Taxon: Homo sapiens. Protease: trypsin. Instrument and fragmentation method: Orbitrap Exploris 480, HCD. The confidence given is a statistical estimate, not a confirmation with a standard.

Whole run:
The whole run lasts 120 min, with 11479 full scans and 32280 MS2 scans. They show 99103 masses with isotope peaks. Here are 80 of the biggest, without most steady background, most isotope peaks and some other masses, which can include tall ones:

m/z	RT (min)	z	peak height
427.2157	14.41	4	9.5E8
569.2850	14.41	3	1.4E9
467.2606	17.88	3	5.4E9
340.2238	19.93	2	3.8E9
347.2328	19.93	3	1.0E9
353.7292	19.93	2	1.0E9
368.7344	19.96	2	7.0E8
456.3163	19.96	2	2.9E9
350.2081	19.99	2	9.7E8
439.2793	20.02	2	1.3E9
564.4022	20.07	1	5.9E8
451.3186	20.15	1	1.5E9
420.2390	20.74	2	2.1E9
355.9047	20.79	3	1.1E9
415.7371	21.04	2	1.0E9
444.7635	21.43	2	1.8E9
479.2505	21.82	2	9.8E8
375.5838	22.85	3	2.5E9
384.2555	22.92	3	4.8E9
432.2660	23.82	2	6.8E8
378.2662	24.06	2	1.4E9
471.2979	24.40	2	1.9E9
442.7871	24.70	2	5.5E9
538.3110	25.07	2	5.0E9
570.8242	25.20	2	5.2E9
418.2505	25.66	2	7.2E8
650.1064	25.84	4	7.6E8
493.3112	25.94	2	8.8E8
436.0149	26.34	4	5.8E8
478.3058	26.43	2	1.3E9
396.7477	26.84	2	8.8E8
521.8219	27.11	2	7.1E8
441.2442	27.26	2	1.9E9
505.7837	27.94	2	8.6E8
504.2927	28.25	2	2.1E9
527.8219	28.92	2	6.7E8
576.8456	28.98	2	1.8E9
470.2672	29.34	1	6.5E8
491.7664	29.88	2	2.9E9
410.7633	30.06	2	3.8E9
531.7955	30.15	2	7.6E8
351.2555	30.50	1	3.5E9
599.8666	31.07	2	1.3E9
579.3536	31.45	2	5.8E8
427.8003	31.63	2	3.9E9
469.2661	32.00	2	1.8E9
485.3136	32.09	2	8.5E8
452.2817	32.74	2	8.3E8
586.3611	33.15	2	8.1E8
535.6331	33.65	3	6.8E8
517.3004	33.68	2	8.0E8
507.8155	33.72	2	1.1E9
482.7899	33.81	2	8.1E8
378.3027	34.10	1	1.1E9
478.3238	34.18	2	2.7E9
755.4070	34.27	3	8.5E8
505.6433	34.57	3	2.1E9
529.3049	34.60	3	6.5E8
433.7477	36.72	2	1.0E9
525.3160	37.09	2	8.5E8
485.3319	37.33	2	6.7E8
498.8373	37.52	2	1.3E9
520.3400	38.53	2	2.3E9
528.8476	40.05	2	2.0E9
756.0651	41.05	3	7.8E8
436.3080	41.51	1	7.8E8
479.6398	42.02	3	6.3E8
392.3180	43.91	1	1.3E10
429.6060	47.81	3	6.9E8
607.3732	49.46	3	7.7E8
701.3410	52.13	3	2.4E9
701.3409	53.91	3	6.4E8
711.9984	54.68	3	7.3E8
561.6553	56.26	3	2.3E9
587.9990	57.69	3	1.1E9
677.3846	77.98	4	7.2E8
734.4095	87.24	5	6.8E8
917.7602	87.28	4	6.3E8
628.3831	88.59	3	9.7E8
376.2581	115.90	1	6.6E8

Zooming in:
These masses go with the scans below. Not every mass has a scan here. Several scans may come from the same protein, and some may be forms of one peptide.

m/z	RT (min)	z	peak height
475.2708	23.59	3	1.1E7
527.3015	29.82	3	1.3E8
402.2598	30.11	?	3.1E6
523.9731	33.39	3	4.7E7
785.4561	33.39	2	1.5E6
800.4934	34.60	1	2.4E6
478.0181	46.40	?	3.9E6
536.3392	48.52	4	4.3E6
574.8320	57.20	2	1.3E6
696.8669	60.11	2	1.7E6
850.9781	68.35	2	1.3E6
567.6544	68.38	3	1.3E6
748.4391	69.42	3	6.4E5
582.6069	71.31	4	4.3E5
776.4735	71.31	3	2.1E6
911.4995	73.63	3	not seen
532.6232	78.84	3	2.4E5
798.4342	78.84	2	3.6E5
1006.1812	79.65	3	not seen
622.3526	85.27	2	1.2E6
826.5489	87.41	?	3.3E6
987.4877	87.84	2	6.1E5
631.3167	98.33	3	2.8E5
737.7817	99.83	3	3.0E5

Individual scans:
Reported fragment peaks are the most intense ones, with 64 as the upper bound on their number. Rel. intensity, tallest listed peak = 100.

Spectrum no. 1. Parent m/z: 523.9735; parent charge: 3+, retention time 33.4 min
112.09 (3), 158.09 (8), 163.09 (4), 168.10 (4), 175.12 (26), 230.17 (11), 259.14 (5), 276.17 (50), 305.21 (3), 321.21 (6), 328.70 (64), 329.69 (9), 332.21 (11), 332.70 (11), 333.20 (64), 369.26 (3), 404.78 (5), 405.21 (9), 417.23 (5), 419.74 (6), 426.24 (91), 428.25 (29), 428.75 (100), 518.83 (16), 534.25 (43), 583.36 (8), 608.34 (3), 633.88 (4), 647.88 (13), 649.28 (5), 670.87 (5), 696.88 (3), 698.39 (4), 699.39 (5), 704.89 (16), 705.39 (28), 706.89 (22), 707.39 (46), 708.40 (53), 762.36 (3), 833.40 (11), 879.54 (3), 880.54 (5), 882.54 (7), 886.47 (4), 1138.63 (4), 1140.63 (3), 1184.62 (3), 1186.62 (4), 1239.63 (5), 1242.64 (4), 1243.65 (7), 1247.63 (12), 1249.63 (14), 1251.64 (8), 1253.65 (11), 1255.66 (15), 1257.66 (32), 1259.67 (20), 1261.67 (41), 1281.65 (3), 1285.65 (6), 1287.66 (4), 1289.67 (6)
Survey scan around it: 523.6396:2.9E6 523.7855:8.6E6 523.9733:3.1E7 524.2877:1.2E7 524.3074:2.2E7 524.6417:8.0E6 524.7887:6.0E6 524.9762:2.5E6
Matched peaks: y1 +R (175.12), y2 +T (276.17), y3 +E (405.21), y4 +E (534.25), y5 +D (649.28), y6 +L (762.36), y7 +A (833.40), b1(2+) +[+304.2071]-K[+304.2071] (369.26), b2(2+) +A (404.78), b4(2+) +LD (518.83), b5(2+) +E (583.36), b6(2+) +E (647.88), y1-NH3 (158.09), y2-NH3 (259.14), imm(R-NH3) (112.09), cleaved tag (305.21)
Best candidate: [+304.2071]-K[+304.2071]ALDEETR (near certain)

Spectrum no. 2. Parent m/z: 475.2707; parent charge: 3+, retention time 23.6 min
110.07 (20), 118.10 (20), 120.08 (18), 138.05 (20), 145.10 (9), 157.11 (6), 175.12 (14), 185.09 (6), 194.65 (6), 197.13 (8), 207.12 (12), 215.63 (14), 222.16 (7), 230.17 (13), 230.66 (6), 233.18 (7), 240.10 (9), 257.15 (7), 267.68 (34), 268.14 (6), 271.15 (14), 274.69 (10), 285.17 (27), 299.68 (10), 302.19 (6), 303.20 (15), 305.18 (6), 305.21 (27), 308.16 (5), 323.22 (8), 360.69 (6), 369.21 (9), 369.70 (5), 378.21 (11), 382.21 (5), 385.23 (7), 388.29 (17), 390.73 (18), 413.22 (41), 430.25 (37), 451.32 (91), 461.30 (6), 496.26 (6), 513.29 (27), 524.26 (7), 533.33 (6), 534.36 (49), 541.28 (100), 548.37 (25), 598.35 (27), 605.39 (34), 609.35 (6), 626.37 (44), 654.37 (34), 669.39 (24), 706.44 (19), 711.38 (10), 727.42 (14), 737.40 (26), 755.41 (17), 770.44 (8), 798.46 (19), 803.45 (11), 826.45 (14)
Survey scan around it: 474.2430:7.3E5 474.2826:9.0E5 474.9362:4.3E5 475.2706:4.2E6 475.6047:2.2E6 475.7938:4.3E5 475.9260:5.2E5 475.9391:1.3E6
Matched peaks: y1 +K[+304.2071] (451.32), y2 +M[+15.9949] (598.35), y2(2+) (299.68), y3 +A (669.39), y4 +T (770.44), b2 +RQ (285.17), b3 +Q (413.22), b3(2+) (207.12), b4 +Q (541.28), b4(2+) (271.15), b5 +L (654.37), b6 +T (755.41), b6(2+) (378.21), b7 +A (826.45), y2-CH4SO (534.36), y2-CH4SO(2+) (267.68), y3-CH4SO (605.39), y4-CH4SO (706.44), b2-NH3 (268.14), b4-NH3 (524.26), b6-H2O (737.40), b6-H2O(2+) (369.21), b6-NH3(2+) (369.70), a3 (385.23), a4 (513.29), a5 (626.37), a6 (727.42), a7 (798.46), cleaved tag (305.21)
Best candidate: RQQQLTAM[+15.9949]K[+304.2071] (near certain)

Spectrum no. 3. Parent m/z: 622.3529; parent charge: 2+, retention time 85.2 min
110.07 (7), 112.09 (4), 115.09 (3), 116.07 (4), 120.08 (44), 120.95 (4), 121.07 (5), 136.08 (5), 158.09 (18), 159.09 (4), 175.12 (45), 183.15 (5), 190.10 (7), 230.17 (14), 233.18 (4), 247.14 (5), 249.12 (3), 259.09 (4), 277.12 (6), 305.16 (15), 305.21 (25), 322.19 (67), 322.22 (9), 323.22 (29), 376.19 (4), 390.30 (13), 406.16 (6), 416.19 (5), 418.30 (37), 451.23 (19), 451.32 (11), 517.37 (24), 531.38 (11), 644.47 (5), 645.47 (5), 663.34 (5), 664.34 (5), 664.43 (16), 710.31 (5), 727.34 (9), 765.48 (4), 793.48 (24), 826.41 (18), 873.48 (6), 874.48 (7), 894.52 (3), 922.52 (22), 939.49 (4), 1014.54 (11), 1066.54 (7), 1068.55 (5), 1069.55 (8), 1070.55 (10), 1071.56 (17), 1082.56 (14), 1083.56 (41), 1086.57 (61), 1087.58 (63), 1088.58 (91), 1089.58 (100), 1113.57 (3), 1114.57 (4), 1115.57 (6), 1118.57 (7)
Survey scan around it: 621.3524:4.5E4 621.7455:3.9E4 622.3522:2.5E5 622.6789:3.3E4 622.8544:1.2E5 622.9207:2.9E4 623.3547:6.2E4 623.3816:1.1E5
Matched peaks: y1 +R (175.12), y2 +F (322.19), y3 +E (451.23), y5 +FQ[+0.9840] (727.34), y6 +V (826.41), b1 +[+304.2071]-I (418.30), b2 +V (517.37), b3 +F (664.43), b4 +Q[+0.9840] (793.48), b5 +E (922.52), y1-NH3 (158.09), y2-NH3 (305.16), y5-NH3 (710.31), a1 (390.30), a4 (765.48), a5 (894.52), int VFQ[+0.9840] (376.19), int FQ[+0.9840]E (406.16), imm(R-NH3) (112.09), imm(F) (120.08), cleaved tag (305.21)
Best candidate: [+304.2071]-IVFQ[+0.9840]EFR (near certain)

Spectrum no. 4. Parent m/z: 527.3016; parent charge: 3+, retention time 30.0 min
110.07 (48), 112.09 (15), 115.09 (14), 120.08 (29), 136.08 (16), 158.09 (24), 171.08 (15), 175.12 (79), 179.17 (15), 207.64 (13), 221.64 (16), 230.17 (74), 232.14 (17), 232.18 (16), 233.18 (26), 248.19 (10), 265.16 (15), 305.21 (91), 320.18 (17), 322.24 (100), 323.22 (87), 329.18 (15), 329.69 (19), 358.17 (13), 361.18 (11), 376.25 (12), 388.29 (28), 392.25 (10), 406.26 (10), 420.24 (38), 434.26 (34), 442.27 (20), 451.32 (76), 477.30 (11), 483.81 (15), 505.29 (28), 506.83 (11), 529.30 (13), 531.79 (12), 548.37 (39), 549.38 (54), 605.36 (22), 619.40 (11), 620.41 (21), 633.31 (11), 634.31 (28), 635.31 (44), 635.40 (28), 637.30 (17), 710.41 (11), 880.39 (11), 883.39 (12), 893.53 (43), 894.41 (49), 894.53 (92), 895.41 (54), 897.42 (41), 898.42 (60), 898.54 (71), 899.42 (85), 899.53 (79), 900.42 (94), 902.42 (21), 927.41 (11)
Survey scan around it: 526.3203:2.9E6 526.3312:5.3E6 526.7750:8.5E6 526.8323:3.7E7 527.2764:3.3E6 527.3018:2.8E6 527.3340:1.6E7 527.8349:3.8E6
Matched peaks: y1 +K[+304.2071] (451.32), b1 +[+304.2071]-H (442.27), b1(2+) (221.64), b2 +S (529.30), b2(2+) (265.16), b3(2+) +Q (329.18), b3-H2O(2+) (320.18), imm(H) (110.07), cleaved tag (305.21)
Best candidate: [+304.2071]-HSQLTEEK[+304.2071] (likely)

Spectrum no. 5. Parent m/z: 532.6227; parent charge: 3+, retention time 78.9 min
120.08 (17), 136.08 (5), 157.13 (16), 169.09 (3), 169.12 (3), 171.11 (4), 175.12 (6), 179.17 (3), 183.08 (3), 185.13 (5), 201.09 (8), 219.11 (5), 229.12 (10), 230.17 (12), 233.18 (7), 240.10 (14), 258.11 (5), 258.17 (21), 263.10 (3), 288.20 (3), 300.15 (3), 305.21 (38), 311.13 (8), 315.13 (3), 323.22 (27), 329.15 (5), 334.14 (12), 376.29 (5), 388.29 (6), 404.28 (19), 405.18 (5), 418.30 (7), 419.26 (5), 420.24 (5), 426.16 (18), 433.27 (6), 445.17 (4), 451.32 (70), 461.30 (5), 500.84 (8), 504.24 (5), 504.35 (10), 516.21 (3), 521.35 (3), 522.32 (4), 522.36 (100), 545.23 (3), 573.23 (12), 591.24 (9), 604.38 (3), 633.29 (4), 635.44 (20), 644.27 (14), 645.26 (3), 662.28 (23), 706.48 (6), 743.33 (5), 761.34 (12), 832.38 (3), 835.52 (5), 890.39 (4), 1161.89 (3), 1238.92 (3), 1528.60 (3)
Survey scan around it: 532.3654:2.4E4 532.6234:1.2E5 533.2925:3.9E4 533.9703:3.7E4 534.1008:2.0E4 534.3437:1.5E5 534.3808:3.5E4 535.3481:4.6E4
Matched peaks: y1 +K[+304.2071] (451.32), y2 +A (522.36), y3 +L (635.44), y4 +A (706.48), y5 +E (835.52), b2 +EQ (258.11), b3 +A (329.15), b5 +DF (591.24), b6 +A (662.28), b7 +V (761.34), b8 +E (890.39), y2-H2O (504.35), b2-H2O (240.10), b3-H2O (311.13), b4-H2O (426.16), b5-H2O (573.23), b6-H2O (644.27), b6-NH3 (645.26), b7-H2O (743.33), int AL-CO (157.13), int AV (171.11), int EA-H2O (183.08), int AL (185.13), int EA (201.09), int FA (219.11), int VE (229.12), int DF (263.10), int AVE (300.15), int QAD (315.13), int ADF (334.14), int ADFA (405.18), imm(F) (120.08), cleaved tag (305.21)
Best candidate: EQADFAVEALAK[+304.2071] (near certain)

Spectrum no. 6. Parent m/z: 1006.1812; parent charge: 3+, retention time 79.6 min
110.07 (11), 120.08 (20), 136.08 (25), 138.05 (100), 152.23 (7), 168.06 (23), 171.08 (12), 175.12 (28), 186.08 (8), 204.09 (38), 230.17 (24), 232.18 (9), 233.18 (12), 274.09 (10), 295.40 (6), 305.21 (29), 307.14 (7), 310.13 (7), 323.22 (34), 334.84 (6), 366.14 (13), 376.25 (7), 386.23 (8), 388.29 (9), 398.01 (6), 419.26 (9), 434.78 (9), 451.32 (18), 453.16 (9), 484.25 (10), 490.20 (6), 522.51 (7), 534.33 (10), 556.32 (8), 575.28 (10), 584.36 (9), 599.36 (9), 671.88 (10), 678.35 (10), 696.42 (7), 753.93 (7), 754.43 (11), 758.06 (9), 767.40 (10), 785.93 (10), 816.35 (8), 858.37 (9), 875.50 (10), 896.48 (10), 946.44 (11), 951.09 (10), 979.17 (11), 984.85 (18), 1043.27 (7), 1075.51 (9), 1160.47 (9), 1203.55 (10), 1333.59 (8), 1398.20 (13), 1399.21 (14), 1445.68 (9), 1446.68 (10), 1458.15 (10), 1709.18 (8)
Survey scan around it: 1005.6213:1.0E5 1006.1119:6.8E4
Matched peaks: y1 +R (175.12), y5 (575.28), y8 +LEE (946.44), y10 +EQ (1203.55), y12 +LE (1445.68), b2(2+) +[+304.2071]-K[+304.2071]M (434.78), b4(2+) +AQ (534.33), b6(2+) +QM[+15.9949] (671.88), b8(2+) +LD (785.93), y7-NH3 (816.35), cleaved tag (305.21), y12 13C (1446.68)
Best candidate: [+304.2071]-K[+304.2071]MAQQM[+15.9949]LDLEEQLEEEEAAR via the M+1 peak (likely)

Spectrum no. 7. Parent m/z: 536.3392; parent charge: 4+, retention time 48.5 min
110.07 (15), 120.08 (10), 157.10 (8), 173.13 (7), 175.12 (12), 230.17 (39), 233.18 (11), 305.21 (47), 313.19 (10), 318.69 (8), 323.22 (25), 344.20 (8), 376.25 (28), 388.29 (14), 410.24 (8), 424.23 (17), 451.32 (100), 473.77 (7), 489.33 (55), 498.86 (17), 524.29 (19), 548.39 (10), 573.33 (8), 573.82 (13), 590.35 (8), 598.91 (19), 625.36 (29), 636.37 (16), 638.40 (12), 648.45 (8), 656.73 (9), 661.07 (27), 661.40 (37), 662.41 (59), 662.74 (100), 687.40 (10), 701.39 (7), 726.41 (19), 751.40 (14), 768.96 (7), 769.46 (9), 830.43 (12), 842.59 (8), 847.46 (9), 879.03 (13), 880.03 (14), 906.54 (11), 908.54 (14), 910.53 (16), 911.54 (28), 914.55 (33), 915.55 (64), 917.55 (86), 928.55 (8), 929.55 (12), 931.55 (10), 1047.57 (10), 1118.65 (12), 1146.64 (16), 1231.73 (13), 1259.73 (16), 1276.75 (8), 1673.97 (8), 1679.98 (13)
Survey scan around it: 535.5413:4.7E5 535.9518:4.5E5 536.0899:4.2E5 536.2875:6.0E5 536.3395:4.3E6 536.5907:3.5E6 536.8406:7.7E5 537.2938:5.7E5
Matched peaks: y1 +K[+304.2071] (451.32), y3(2+) +LK[+304.2071] (498.86), y4(2+) +V (548.39), y5(2+) +T (598.91), y6(2+) +V (648.45), b2 +[+304.2071]-RE (590.35), b4 +QE (847.46), b4(2+) (424.23), b5(2+) +V (473.77), b6 +T (1047.57), b6(2+) (524.29), b7 +V (1146.64), b7(2+) (573.82), b8 +L (1259.73), b2-NH3 (573.33), b3-NH3 (701.39), b4-NH3 (830.43), a7 (1118.65), a8 (1231.73), cleaved tag (305.21)
Best candidate: [+304.2071]-REQEVTVLK[+304.2071]K[+304.2071] (near certain)

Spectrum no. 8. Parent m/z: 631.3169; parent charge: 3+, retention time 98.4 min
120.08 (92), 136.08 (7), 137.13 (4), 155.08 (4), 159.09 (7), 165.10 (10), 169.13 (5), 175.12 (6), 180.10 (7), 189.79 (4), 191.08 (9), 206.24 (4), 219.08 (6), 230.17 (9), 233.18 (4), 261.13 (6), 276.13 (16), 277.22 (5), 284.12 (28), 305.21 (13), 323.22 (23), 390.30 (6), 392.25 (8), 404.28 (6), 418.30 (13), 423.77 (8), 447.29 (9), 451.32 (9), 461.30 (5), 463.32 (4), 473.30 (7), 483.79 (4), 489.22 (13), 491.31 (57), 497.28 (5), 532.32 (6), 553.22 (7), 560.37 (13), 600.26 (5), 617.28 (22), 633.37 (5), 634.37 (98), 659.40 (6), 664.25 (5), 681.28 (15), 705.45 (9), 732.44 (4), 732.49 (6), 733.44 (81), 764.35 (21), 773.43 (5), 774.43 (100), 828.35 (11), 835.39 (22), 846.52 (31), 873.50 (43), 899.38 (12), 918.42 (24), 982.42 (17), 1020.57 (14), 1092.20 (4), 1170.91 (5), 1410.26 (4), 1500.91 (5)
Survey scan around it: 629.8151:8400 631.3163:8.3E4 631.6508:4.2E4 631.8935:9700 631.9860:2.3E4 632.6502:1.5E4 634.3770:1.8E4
Matched peaks: y1 +R (175.12), y4 +AM[+15.9949]C[+57.0215] (553.22), y5 +Q (681.28), y6 +F (828.35), y7 +A (899.38), b1 +[+304.2071]-I (418.30), b3 +TD (634.37), b4 +V (733.44), b5 +I (846.52), y4-CH4SO (489.22), y5-CH4SO (617.28), y5-NH3 (664.25), y6-CH4SO (764.35), y7-CH4SO (835.39), y8-CH4SO (982.42), a1 (390.30), a4 (705.45), imm(F) (120.08), cleaved tag (305.21)
Best candidate: [+304.2071]-ITDVIM[+15.9949]AFQAM[+15.9949]C[+57.0215]R (near certain)

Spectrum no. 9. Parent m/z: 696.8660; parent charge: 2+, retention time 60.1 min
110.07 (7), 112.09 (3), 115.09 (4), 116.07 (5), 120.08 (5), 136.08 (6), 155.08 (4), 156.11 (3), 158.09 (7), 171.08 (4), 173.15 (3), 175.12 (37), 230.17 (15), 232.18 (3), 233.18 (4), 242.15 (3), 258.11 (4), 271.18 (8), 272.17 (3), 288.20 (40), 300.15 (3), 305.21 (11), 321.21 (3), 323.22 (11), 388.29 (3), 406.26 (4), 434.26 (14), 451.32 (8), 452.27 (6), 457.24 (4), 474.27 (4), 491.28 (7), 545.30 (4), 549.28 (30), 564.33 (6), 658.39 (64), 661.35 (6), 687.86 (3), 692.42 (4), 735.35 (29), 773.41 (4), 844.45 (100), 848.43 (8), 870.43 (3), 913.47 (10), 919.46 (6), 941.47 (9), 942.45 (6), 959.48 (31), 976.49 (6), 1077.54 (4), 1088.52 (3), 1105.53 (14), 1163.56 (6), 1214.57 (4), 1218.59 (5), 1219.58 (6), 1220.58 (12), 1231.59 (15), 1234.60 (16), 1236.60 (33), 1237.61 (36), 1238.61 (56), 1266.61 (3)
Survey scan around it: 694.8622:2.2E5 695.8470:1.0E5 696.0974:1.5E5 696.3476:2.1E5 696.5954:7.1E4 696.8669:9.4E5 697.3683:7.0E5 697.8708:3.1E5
Matched peaks: y1 +R (175.12), y2 +L (288.20), y4 +GE (474.27), y5 +A (545.30), y6 +L (658.39), y7 +D (773.41), y8 +A (844.45), y9 +N[+0.9840] (959.48), b1 +[+304.2071]-E (434.26), b2 +N[+0.9840] (549.28), b4 +AD (735.35), b5 +L (848.43), b6 +A (919.46), b7 +G (976.49), b8 +E (1105.53), y1-NH3 (158.09), y2-NH3 (271.18), y4-NH3 (457.24), y9-H2O (941.47), y9-NH3 (942.45), a1 (406.26), a8 (1077.54), p-H2O(2+) (687.86), int LAG (242.15), int AGE (258.11), int ADL (300.15), imm(R-NH3) (112.09), cleaved tag (305.21)
Best candidate: [+304.2071]-EN[+0.9840]ADLAGELR (near certain)

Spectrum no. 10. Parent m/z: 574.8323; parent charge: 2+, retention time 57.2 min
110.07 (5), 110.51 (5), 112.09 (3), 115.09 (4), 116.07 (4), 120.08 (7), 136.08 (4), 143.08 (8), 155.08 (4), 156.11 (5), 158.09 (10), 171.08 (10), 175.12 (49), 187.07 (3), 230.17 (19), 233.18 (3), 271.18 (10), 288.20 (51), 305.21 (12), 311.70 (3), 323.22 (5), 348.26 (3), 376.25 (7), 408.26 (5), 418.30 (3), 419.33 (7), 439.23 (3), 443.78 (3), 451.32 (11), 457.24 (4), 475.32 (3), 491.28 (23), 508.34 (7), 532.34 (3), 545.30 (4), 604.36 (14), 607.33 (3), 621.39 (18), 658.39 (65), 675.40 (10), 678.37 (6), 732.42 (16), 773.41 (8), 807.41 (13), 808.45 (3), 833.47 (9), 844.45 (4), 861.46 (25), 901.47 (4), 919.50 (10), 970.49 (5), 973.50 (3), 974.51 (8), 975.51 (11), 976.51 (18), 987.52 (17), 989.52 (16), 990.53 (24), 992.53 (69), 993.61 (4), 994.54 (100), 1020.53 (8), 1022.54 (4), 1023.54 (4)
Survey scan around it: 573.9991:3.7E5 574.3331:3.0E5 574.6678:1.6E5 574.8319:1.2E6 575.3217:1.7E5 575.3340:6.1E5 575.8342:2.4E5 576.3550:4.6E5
Compared with scan 9, the neutral mass is about 244.07 Da lighter. The peaks in common include scan 9's y1, y2, y5, y6 and y7. Shifted by that mass: that scan's b4 to 491.28 (b2 here), b5 to 604.36 (b3 here), b6 to 675.40 (b4 here), b7 to 732.42 (b5 here), b8 to 861.46 (b6 here).
Matched peaks: y1 +R (175.12), y2 +L (288.20), y5 +AGE (545.30), y6 +L (658.39), y7 +D (773.41), b1 +[+304.2071]-A (376.25), b2 +D (491.28), b3 +L (604.36), b4 +A (675.40), b5 +G (732.42), b6 +E (861.46), y1-NH3 (158.09), y2-NH3 (271.18), y4-NH3 (457.24), a1 (348.26), a6 (833.47), imm(R-NH3) (112.09), cleaved tag (305.21)
Best candidate: [+304.2071]-ADLAGELR (near certain)

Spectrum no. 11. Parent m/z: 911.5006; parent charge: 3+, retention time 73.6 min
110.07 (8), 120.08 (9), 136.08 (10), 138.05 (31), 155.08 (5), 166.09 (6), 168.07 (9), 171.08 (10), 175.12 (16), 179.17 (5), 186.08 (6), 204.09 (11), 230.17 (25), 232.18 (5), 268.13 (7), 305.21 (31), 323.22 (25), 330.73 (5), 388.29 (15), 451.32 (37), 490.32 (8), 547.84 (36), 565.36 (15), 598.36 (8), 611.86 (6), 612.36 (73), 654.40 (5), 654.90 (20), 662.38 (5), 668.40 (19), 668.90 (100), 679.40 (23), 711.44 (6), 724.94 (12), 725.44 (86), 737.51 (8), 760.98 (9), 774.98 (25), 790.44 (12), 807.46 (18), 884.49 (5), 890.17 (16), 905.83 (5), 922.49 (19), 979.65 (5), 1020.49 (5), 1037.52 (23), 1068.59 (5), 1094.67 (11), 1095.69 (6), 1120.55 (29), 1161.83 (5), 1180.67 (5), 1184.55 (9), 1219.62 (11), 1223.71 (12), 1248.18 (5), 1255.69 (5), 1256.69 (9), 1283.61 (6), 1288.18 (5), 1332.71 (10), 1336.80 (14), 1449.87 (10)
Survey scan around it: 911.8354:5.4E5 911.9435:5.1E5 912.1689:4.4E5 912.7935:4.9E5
Matched peaks: y1 +K[+304.2071] (451.32), y2 +N (565.36), y3 +N (679.40), y4 +Q (807.46), y5 +D (922.49), y6 +D (1037.52), y7 +M[+15.9949] (1184.55), y8 +V (1283.61), b1 +[+304.2071]-K[+304.2071] (737.51), b3 +LE (979.65), b3(2+) (490.32), b4 +D (1094.67), b4(2+) (547.84), b5 +E (1223.71), b5(2+) (612.36), b6 +I (1336.80), b6(2+) (668.90), b7 +L (1449.87), b7(2+) (725.44), b8(2+) +V (774.98), y3-NH3 (662.38), y4-NH3 (790.44), y6-NH3 (1020.49), y7-CH4SO (1120.55), y8-CH4SO (1219.62), y9-CH4SO (1332.71), p-CH4SO(3+) (890.17), p-NH3(3+) (905.83), cleaved tag (305.21)
Best candidate: [+304.2071]-K[+304.2071]LEDEILVM[+15.9949]DDQNNK[+304.2071] (near certain)

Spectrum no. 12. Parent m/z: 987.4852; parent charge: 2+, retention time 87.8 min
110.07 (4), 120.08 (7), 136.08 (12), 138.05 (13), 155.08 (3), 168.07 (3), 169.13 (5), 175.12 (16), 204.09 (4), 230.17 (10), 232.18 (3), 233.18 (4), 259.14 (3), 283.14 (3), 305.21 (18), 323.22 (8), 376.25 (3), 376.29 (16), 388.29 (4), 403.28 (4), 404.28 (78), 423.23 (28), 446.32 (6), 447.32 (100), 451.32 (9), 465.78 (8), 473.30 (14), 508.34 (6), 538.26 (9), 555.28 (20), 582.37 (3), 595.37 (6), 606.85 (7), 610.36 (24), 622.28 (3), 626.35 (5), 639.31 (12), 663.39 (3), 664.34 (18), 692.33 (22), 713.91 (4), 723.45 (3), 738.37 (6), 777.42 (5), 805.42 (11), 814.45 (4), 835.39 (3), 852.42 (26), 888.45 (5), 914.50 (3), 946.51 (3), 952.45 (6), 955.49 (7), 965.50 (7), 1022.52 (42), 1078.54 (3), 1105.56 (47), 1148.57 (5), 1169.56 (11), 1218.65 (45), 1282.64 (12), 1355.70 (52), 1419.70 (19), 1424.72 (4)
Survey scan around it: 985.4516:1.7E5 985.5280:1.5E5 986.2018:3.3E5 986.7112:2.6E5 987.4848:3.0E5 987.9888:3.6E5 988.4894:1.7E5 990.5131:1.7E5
Matched peaks: y1 +R (175.12), y3 +FT (423.23), y4 +D (538.26), y5 +T (639.31), y6 +V (738.37), y7 +N (852.42), y8 +I (965.50), y9 +G (1022.52), y10 +M[+15.9949] (1169.56), y11 +L (1282.64), y12 +H (1419.70), b1 +[+304.2071]-V (404.28), b2 +C[+47.9847] (555.28), b3 +H (692.33), b4 +L (805.42), b5 +M[+15.9949] (952.45), y2-NH3 (259.14), y5-NH3 (622.28), y7-NH3 (835.39), y10-CH4SO (1105.56), y11-CH4SO (1218.65), y12-CH4SO (1355.70), b5-CH4SO (888.45), a1 (376.29), a3 (664.34), a4 (777.42), p-CH4SO(2+) (955.49), imm(H) (110.07), imm(F) (120.08), cleaved tag (305.21)
Best candidate: [+304.2071]-VC[+47.9847]HLM[+15.9949]GINVTDFTR (very likely)

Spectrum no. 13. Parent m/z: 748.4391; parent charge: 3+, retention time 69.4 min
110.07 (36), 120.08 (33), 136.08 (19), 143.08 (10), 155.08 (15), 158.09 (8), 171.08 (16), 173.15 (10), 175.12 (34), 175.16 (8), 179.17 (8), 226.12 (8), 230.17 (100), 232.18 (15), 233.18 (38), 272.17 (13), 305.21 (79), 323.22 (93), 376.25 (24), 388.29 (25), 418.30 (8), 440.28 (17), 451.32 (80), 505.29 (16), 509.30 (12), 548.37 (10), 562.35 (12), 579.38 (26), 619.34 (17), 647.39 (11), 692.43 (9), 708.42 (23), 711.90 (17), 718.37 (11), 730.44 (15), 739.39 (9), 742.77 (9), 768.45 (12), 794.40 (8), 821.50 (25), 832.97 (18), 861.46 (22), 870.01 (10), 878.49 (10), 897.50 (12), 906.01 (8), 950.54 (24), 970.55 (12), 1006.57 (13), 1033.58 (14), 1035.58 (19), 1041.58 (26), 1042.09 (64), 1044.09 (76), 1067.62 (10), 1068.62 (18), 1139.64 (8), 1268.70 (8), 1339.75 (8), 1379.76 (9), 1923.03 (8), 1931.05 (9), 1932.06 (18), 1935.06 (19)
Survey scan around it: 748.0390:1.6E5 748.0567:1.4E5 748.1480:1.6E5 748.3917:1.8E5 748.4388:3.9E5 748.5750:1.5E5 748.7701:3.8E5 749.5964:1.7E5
Matched peaks: y1 +K[+304.2071] (451.32), y2 +Q (579.38), y3 +E (708.42), y4 +L (821.50), y5 +E (950.54), y9(2+) (870.01), b1 +[+304.2071]-A (376.25), b2 +E (505.29), b3 +N (619.34), b5 +EL (861.46), b6(2+) +K[+304.2071] (647.39), b7(2+) +E (711.90), b8(2+) +L (768.45), b9(2+) +E (832.97), y2-NH3 (562.35), p-NH3(3+) (742.77), cleaved tag (305.21)
Best candidate: [+304.2071]-AENELK[+304.2071]ELEQK[+304.2071] (near certain)

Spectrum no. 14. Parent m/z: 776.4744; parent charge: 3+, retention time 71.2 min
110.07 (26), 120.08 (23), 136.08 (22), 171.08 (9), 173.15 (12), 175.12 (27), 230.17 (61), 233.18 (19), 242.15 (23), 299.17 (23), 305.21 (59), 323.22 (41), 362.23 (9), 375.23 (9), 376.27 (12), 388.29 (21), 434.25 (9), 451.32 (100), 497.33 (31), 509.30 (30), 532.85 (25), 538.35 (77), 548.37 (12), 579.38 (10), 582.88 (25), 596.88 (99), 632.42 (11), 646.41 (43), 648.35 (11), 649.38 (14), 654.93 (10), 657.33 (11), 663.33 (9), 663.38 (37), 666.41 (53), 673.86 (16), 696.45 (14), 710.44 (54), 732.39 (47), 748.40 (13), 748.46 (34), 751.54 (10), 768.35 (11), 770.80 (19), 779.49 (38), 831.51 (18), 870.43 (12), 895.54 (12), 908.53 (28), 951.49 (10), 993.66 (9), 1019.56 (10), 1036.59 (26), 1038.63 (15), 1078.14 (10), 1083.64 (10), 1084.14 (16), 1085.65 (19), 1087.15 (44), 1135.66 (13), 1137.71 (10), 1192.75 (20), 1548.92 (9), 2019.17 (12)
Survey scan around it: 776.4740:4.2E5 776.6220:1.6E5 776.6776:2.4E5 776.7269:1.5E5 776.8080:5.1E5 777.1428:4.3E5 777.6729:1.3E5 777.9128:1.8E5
Matched peaks: y1 +K[+304.2071] (451.32), y2 +S (538.35), y3 +Q (666.41), y4 +L (779.49), y5 +E (908.53), y6 +Q (1036.59), y7 +V (1135.66), b3 +[+304.2071]-K[+304.2071]LE[+14.0157] (993.66), b3(2+) (497.33), b4(2+) +A (532.85), b5 +Q (1192.75), b5(2+) (596.88), b6(2+) +V (646.41), b7(2+) +Q (710.44), b8 +E (1548.92), b9(2+) +L (831.51), b10(2+) +Q (895.54), y3-NH3 (649.38), y6-NH3 (1019.56), p-NH3(3+) (770.80), int LQ (242.15), int AQV (299.17), cleaved tag (305.21)
Best candidate: [+304.2071]-K[+304.2071]LE[+14.0157]AQVQELQSK[+304.2071] (very likely)

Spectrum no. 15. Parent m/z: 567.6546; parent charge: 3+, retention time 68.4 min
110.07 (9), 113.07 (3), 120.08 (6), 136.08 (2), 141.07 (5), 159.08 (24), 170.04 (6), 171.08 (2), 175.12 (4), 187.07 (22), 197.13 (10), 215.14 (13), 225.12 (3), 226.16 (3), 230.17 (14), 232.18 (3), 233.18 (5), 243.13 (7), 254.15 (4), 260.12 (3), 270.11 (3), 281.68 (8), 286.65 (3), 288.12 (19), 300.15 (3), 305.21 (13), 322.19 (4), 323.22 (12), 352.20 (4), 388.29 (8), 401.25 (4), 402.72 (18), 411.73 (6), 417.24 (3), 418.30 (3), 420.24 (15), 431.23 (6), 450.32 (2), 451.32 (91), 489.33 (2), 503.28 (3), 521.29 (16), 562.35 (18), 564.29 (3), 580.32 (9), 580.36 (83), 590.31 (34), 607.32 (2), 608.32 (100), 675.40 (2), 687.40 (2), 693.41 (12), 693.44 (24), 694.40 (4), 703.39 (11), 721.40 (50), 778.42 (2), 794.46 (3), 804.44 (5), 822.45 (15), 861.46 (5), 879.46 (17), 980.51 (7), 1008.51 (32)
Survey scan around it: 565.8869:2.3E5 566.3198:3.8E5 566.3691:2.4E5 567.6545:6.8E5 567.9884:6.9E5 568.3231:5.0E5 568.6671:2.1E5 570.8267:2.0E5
Matched peaks: y1 +K[+304.2071] (451.32), y1(2+) (226.16), y2 +E (580.36), y3 +L (693.44), b1 +[+304.2071]-D (420.24), b2 +T (521.29), b3 +S (608.32), b4 +I (721.40), b5 +T (822.45), b7 +GE (1008.51), y2-H2O (562.35), y2-H2O(2+) (281.68), b2-H2O (503.28), b3-H2O (590.31), b4-H2O (703.39), b5-H2O (804.44), b6-H2O (861.46), a3 (580.32), a4 (693.41), a5 (794.46), a7 (980.51), int TG-H2O (141.07), int TG (159.08), int GE (187.07), int IT-H2O (197.13), int IT (215.14), int EL-H2O (225.12), int EL (243.13), int TGE-H2O (270.11), int TGE (288.12), int GEL (300.15), cleaved tag (305.21)
Best candidate: [+304.2071]-DTSITGELEK[+304.2071] (near certain)

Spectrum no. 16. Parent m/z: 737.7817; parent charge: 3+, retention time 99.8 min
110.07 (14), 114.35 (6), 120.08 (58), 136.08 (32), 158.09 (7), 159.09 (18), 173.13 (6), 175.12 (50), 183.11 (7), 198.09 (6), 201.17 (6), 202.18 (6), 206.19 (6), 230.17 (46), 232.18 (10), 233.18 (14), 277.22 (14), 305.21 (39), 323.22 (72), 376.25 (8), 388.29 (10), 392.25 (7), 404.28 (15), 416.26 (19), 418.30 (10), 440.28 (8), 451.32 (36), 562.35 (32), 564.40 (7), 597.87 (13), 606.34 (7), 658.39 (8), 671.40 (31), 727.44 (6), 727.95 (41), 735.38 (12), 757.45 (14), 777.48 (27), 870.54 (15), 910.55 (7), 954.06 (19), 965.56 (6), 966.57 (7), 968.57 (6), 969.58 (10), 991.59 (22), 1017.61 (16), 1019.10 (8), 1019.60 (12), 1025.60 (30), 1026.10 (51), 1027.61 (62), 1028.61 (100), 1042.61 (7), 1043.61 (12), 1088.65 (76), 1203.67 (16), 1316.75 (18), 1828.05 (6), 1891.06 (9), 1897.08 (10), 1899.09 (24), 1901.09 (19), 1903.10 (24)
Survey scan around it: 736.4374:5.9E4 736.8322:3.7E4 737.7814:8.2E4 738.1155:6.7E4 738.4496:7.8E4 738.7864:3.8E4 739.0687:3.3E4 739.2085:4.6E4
Matched peaks: none
Best candidate: no confident match

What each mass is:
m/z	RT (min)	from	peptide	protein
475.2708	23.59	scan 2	RQQQLTAM[+15.9949]K[+304.2071]	MYH11 (or a close relative)
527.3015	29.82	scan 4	[+304.2071]-HSQLTEEK[+304.2071] (uncertain)	MYH11, if the peptide is right
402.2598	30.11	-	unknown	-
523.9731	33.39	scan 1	[+304.2071]-K[+304.2071]ALDEETR	MYH11
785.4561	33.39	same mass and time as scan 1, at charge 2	[+304.2071]-K[+304.2071]ALDEETR	MYH11
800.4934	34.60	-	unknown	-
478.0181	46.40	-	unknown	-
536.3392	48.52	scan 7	[+304.2071]-REQEVTVLK[+304.2071]K[+304.2071]	MYH11
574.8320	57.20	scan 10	[+304.2071]-ADLAGELR	MYH11
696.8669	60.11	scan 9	[+304.2071]-EN[+0.9840]ADLAGELR	MYH11
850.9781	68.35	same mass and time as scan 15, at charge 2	[+304.2071]-DTSITGELEK[+304.2071]	MYH11
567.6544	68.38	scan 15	[+304.2071]-DTSITGELEK[+304.2071]	MYH11
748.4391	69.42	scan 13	[+304.2071]-AENELK[+304.2071]ELEQK[+304.2071]	MYH11
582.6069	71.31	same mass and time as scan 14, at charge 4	[+304.2071]-K[+304.2071]LE[+14.0157]AQVQELQSK[+304.2071]	MYH11
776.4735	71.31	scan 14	[+304.2071]-K[+304.2071]LE[+14.0157]AQVQELQSK[+304.2071]	MYH11
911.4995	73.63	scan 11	[+304.2071]-K[+304.2071]LEDEILVM[+15.9949]DDQNNK[+304.2071]	MYH11
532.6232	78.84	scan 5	EQADFAVEALAK[+304.2071]	MYH11 (or a close relative)
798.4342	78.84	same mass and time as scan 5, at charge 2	EQADFAVEALAK[+304.2071]	MYH11 (or a close relative)
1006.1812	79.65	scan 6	[+304.2071]-K[+304.2071]MAQQM[+15.9949]LDLEEQLEEEEAAR via the M+1 peak (uncertain)	MYH11, if the peptide is right
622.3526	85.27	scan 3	[+304.2071]-IVFQ[+0.9840]EFR	MYH11 (or a close relative)
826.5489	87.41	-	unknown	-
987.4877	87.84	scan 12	[+304.2071]-VC[+47.9847]HLM[+15.9949]GINVTDFTR	MYH11
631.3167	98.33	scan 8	[+304.2071]-ITDVIM[+15.9949]AFQAM[+15.9949]C[+57.0215]R	MYH11
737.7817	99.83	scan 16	unknown	-

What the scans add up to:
- Scans 1, 2, 3, 5, 7, 8, 9, 10, 11, 12, 13, 14 and 15: 13 peptides of Myosin-11 (MYH11, P35749). These scans cover residues 207-216, 381-394, 415-426, 719-725, 786-798, 809-817, 871-881, 982-996, 1172-1188, 1232-1241 and 1256-1267 of its 1972 residues. 3 of the peptides could also come from a close relative. Scans 4 and 6 may belong here too.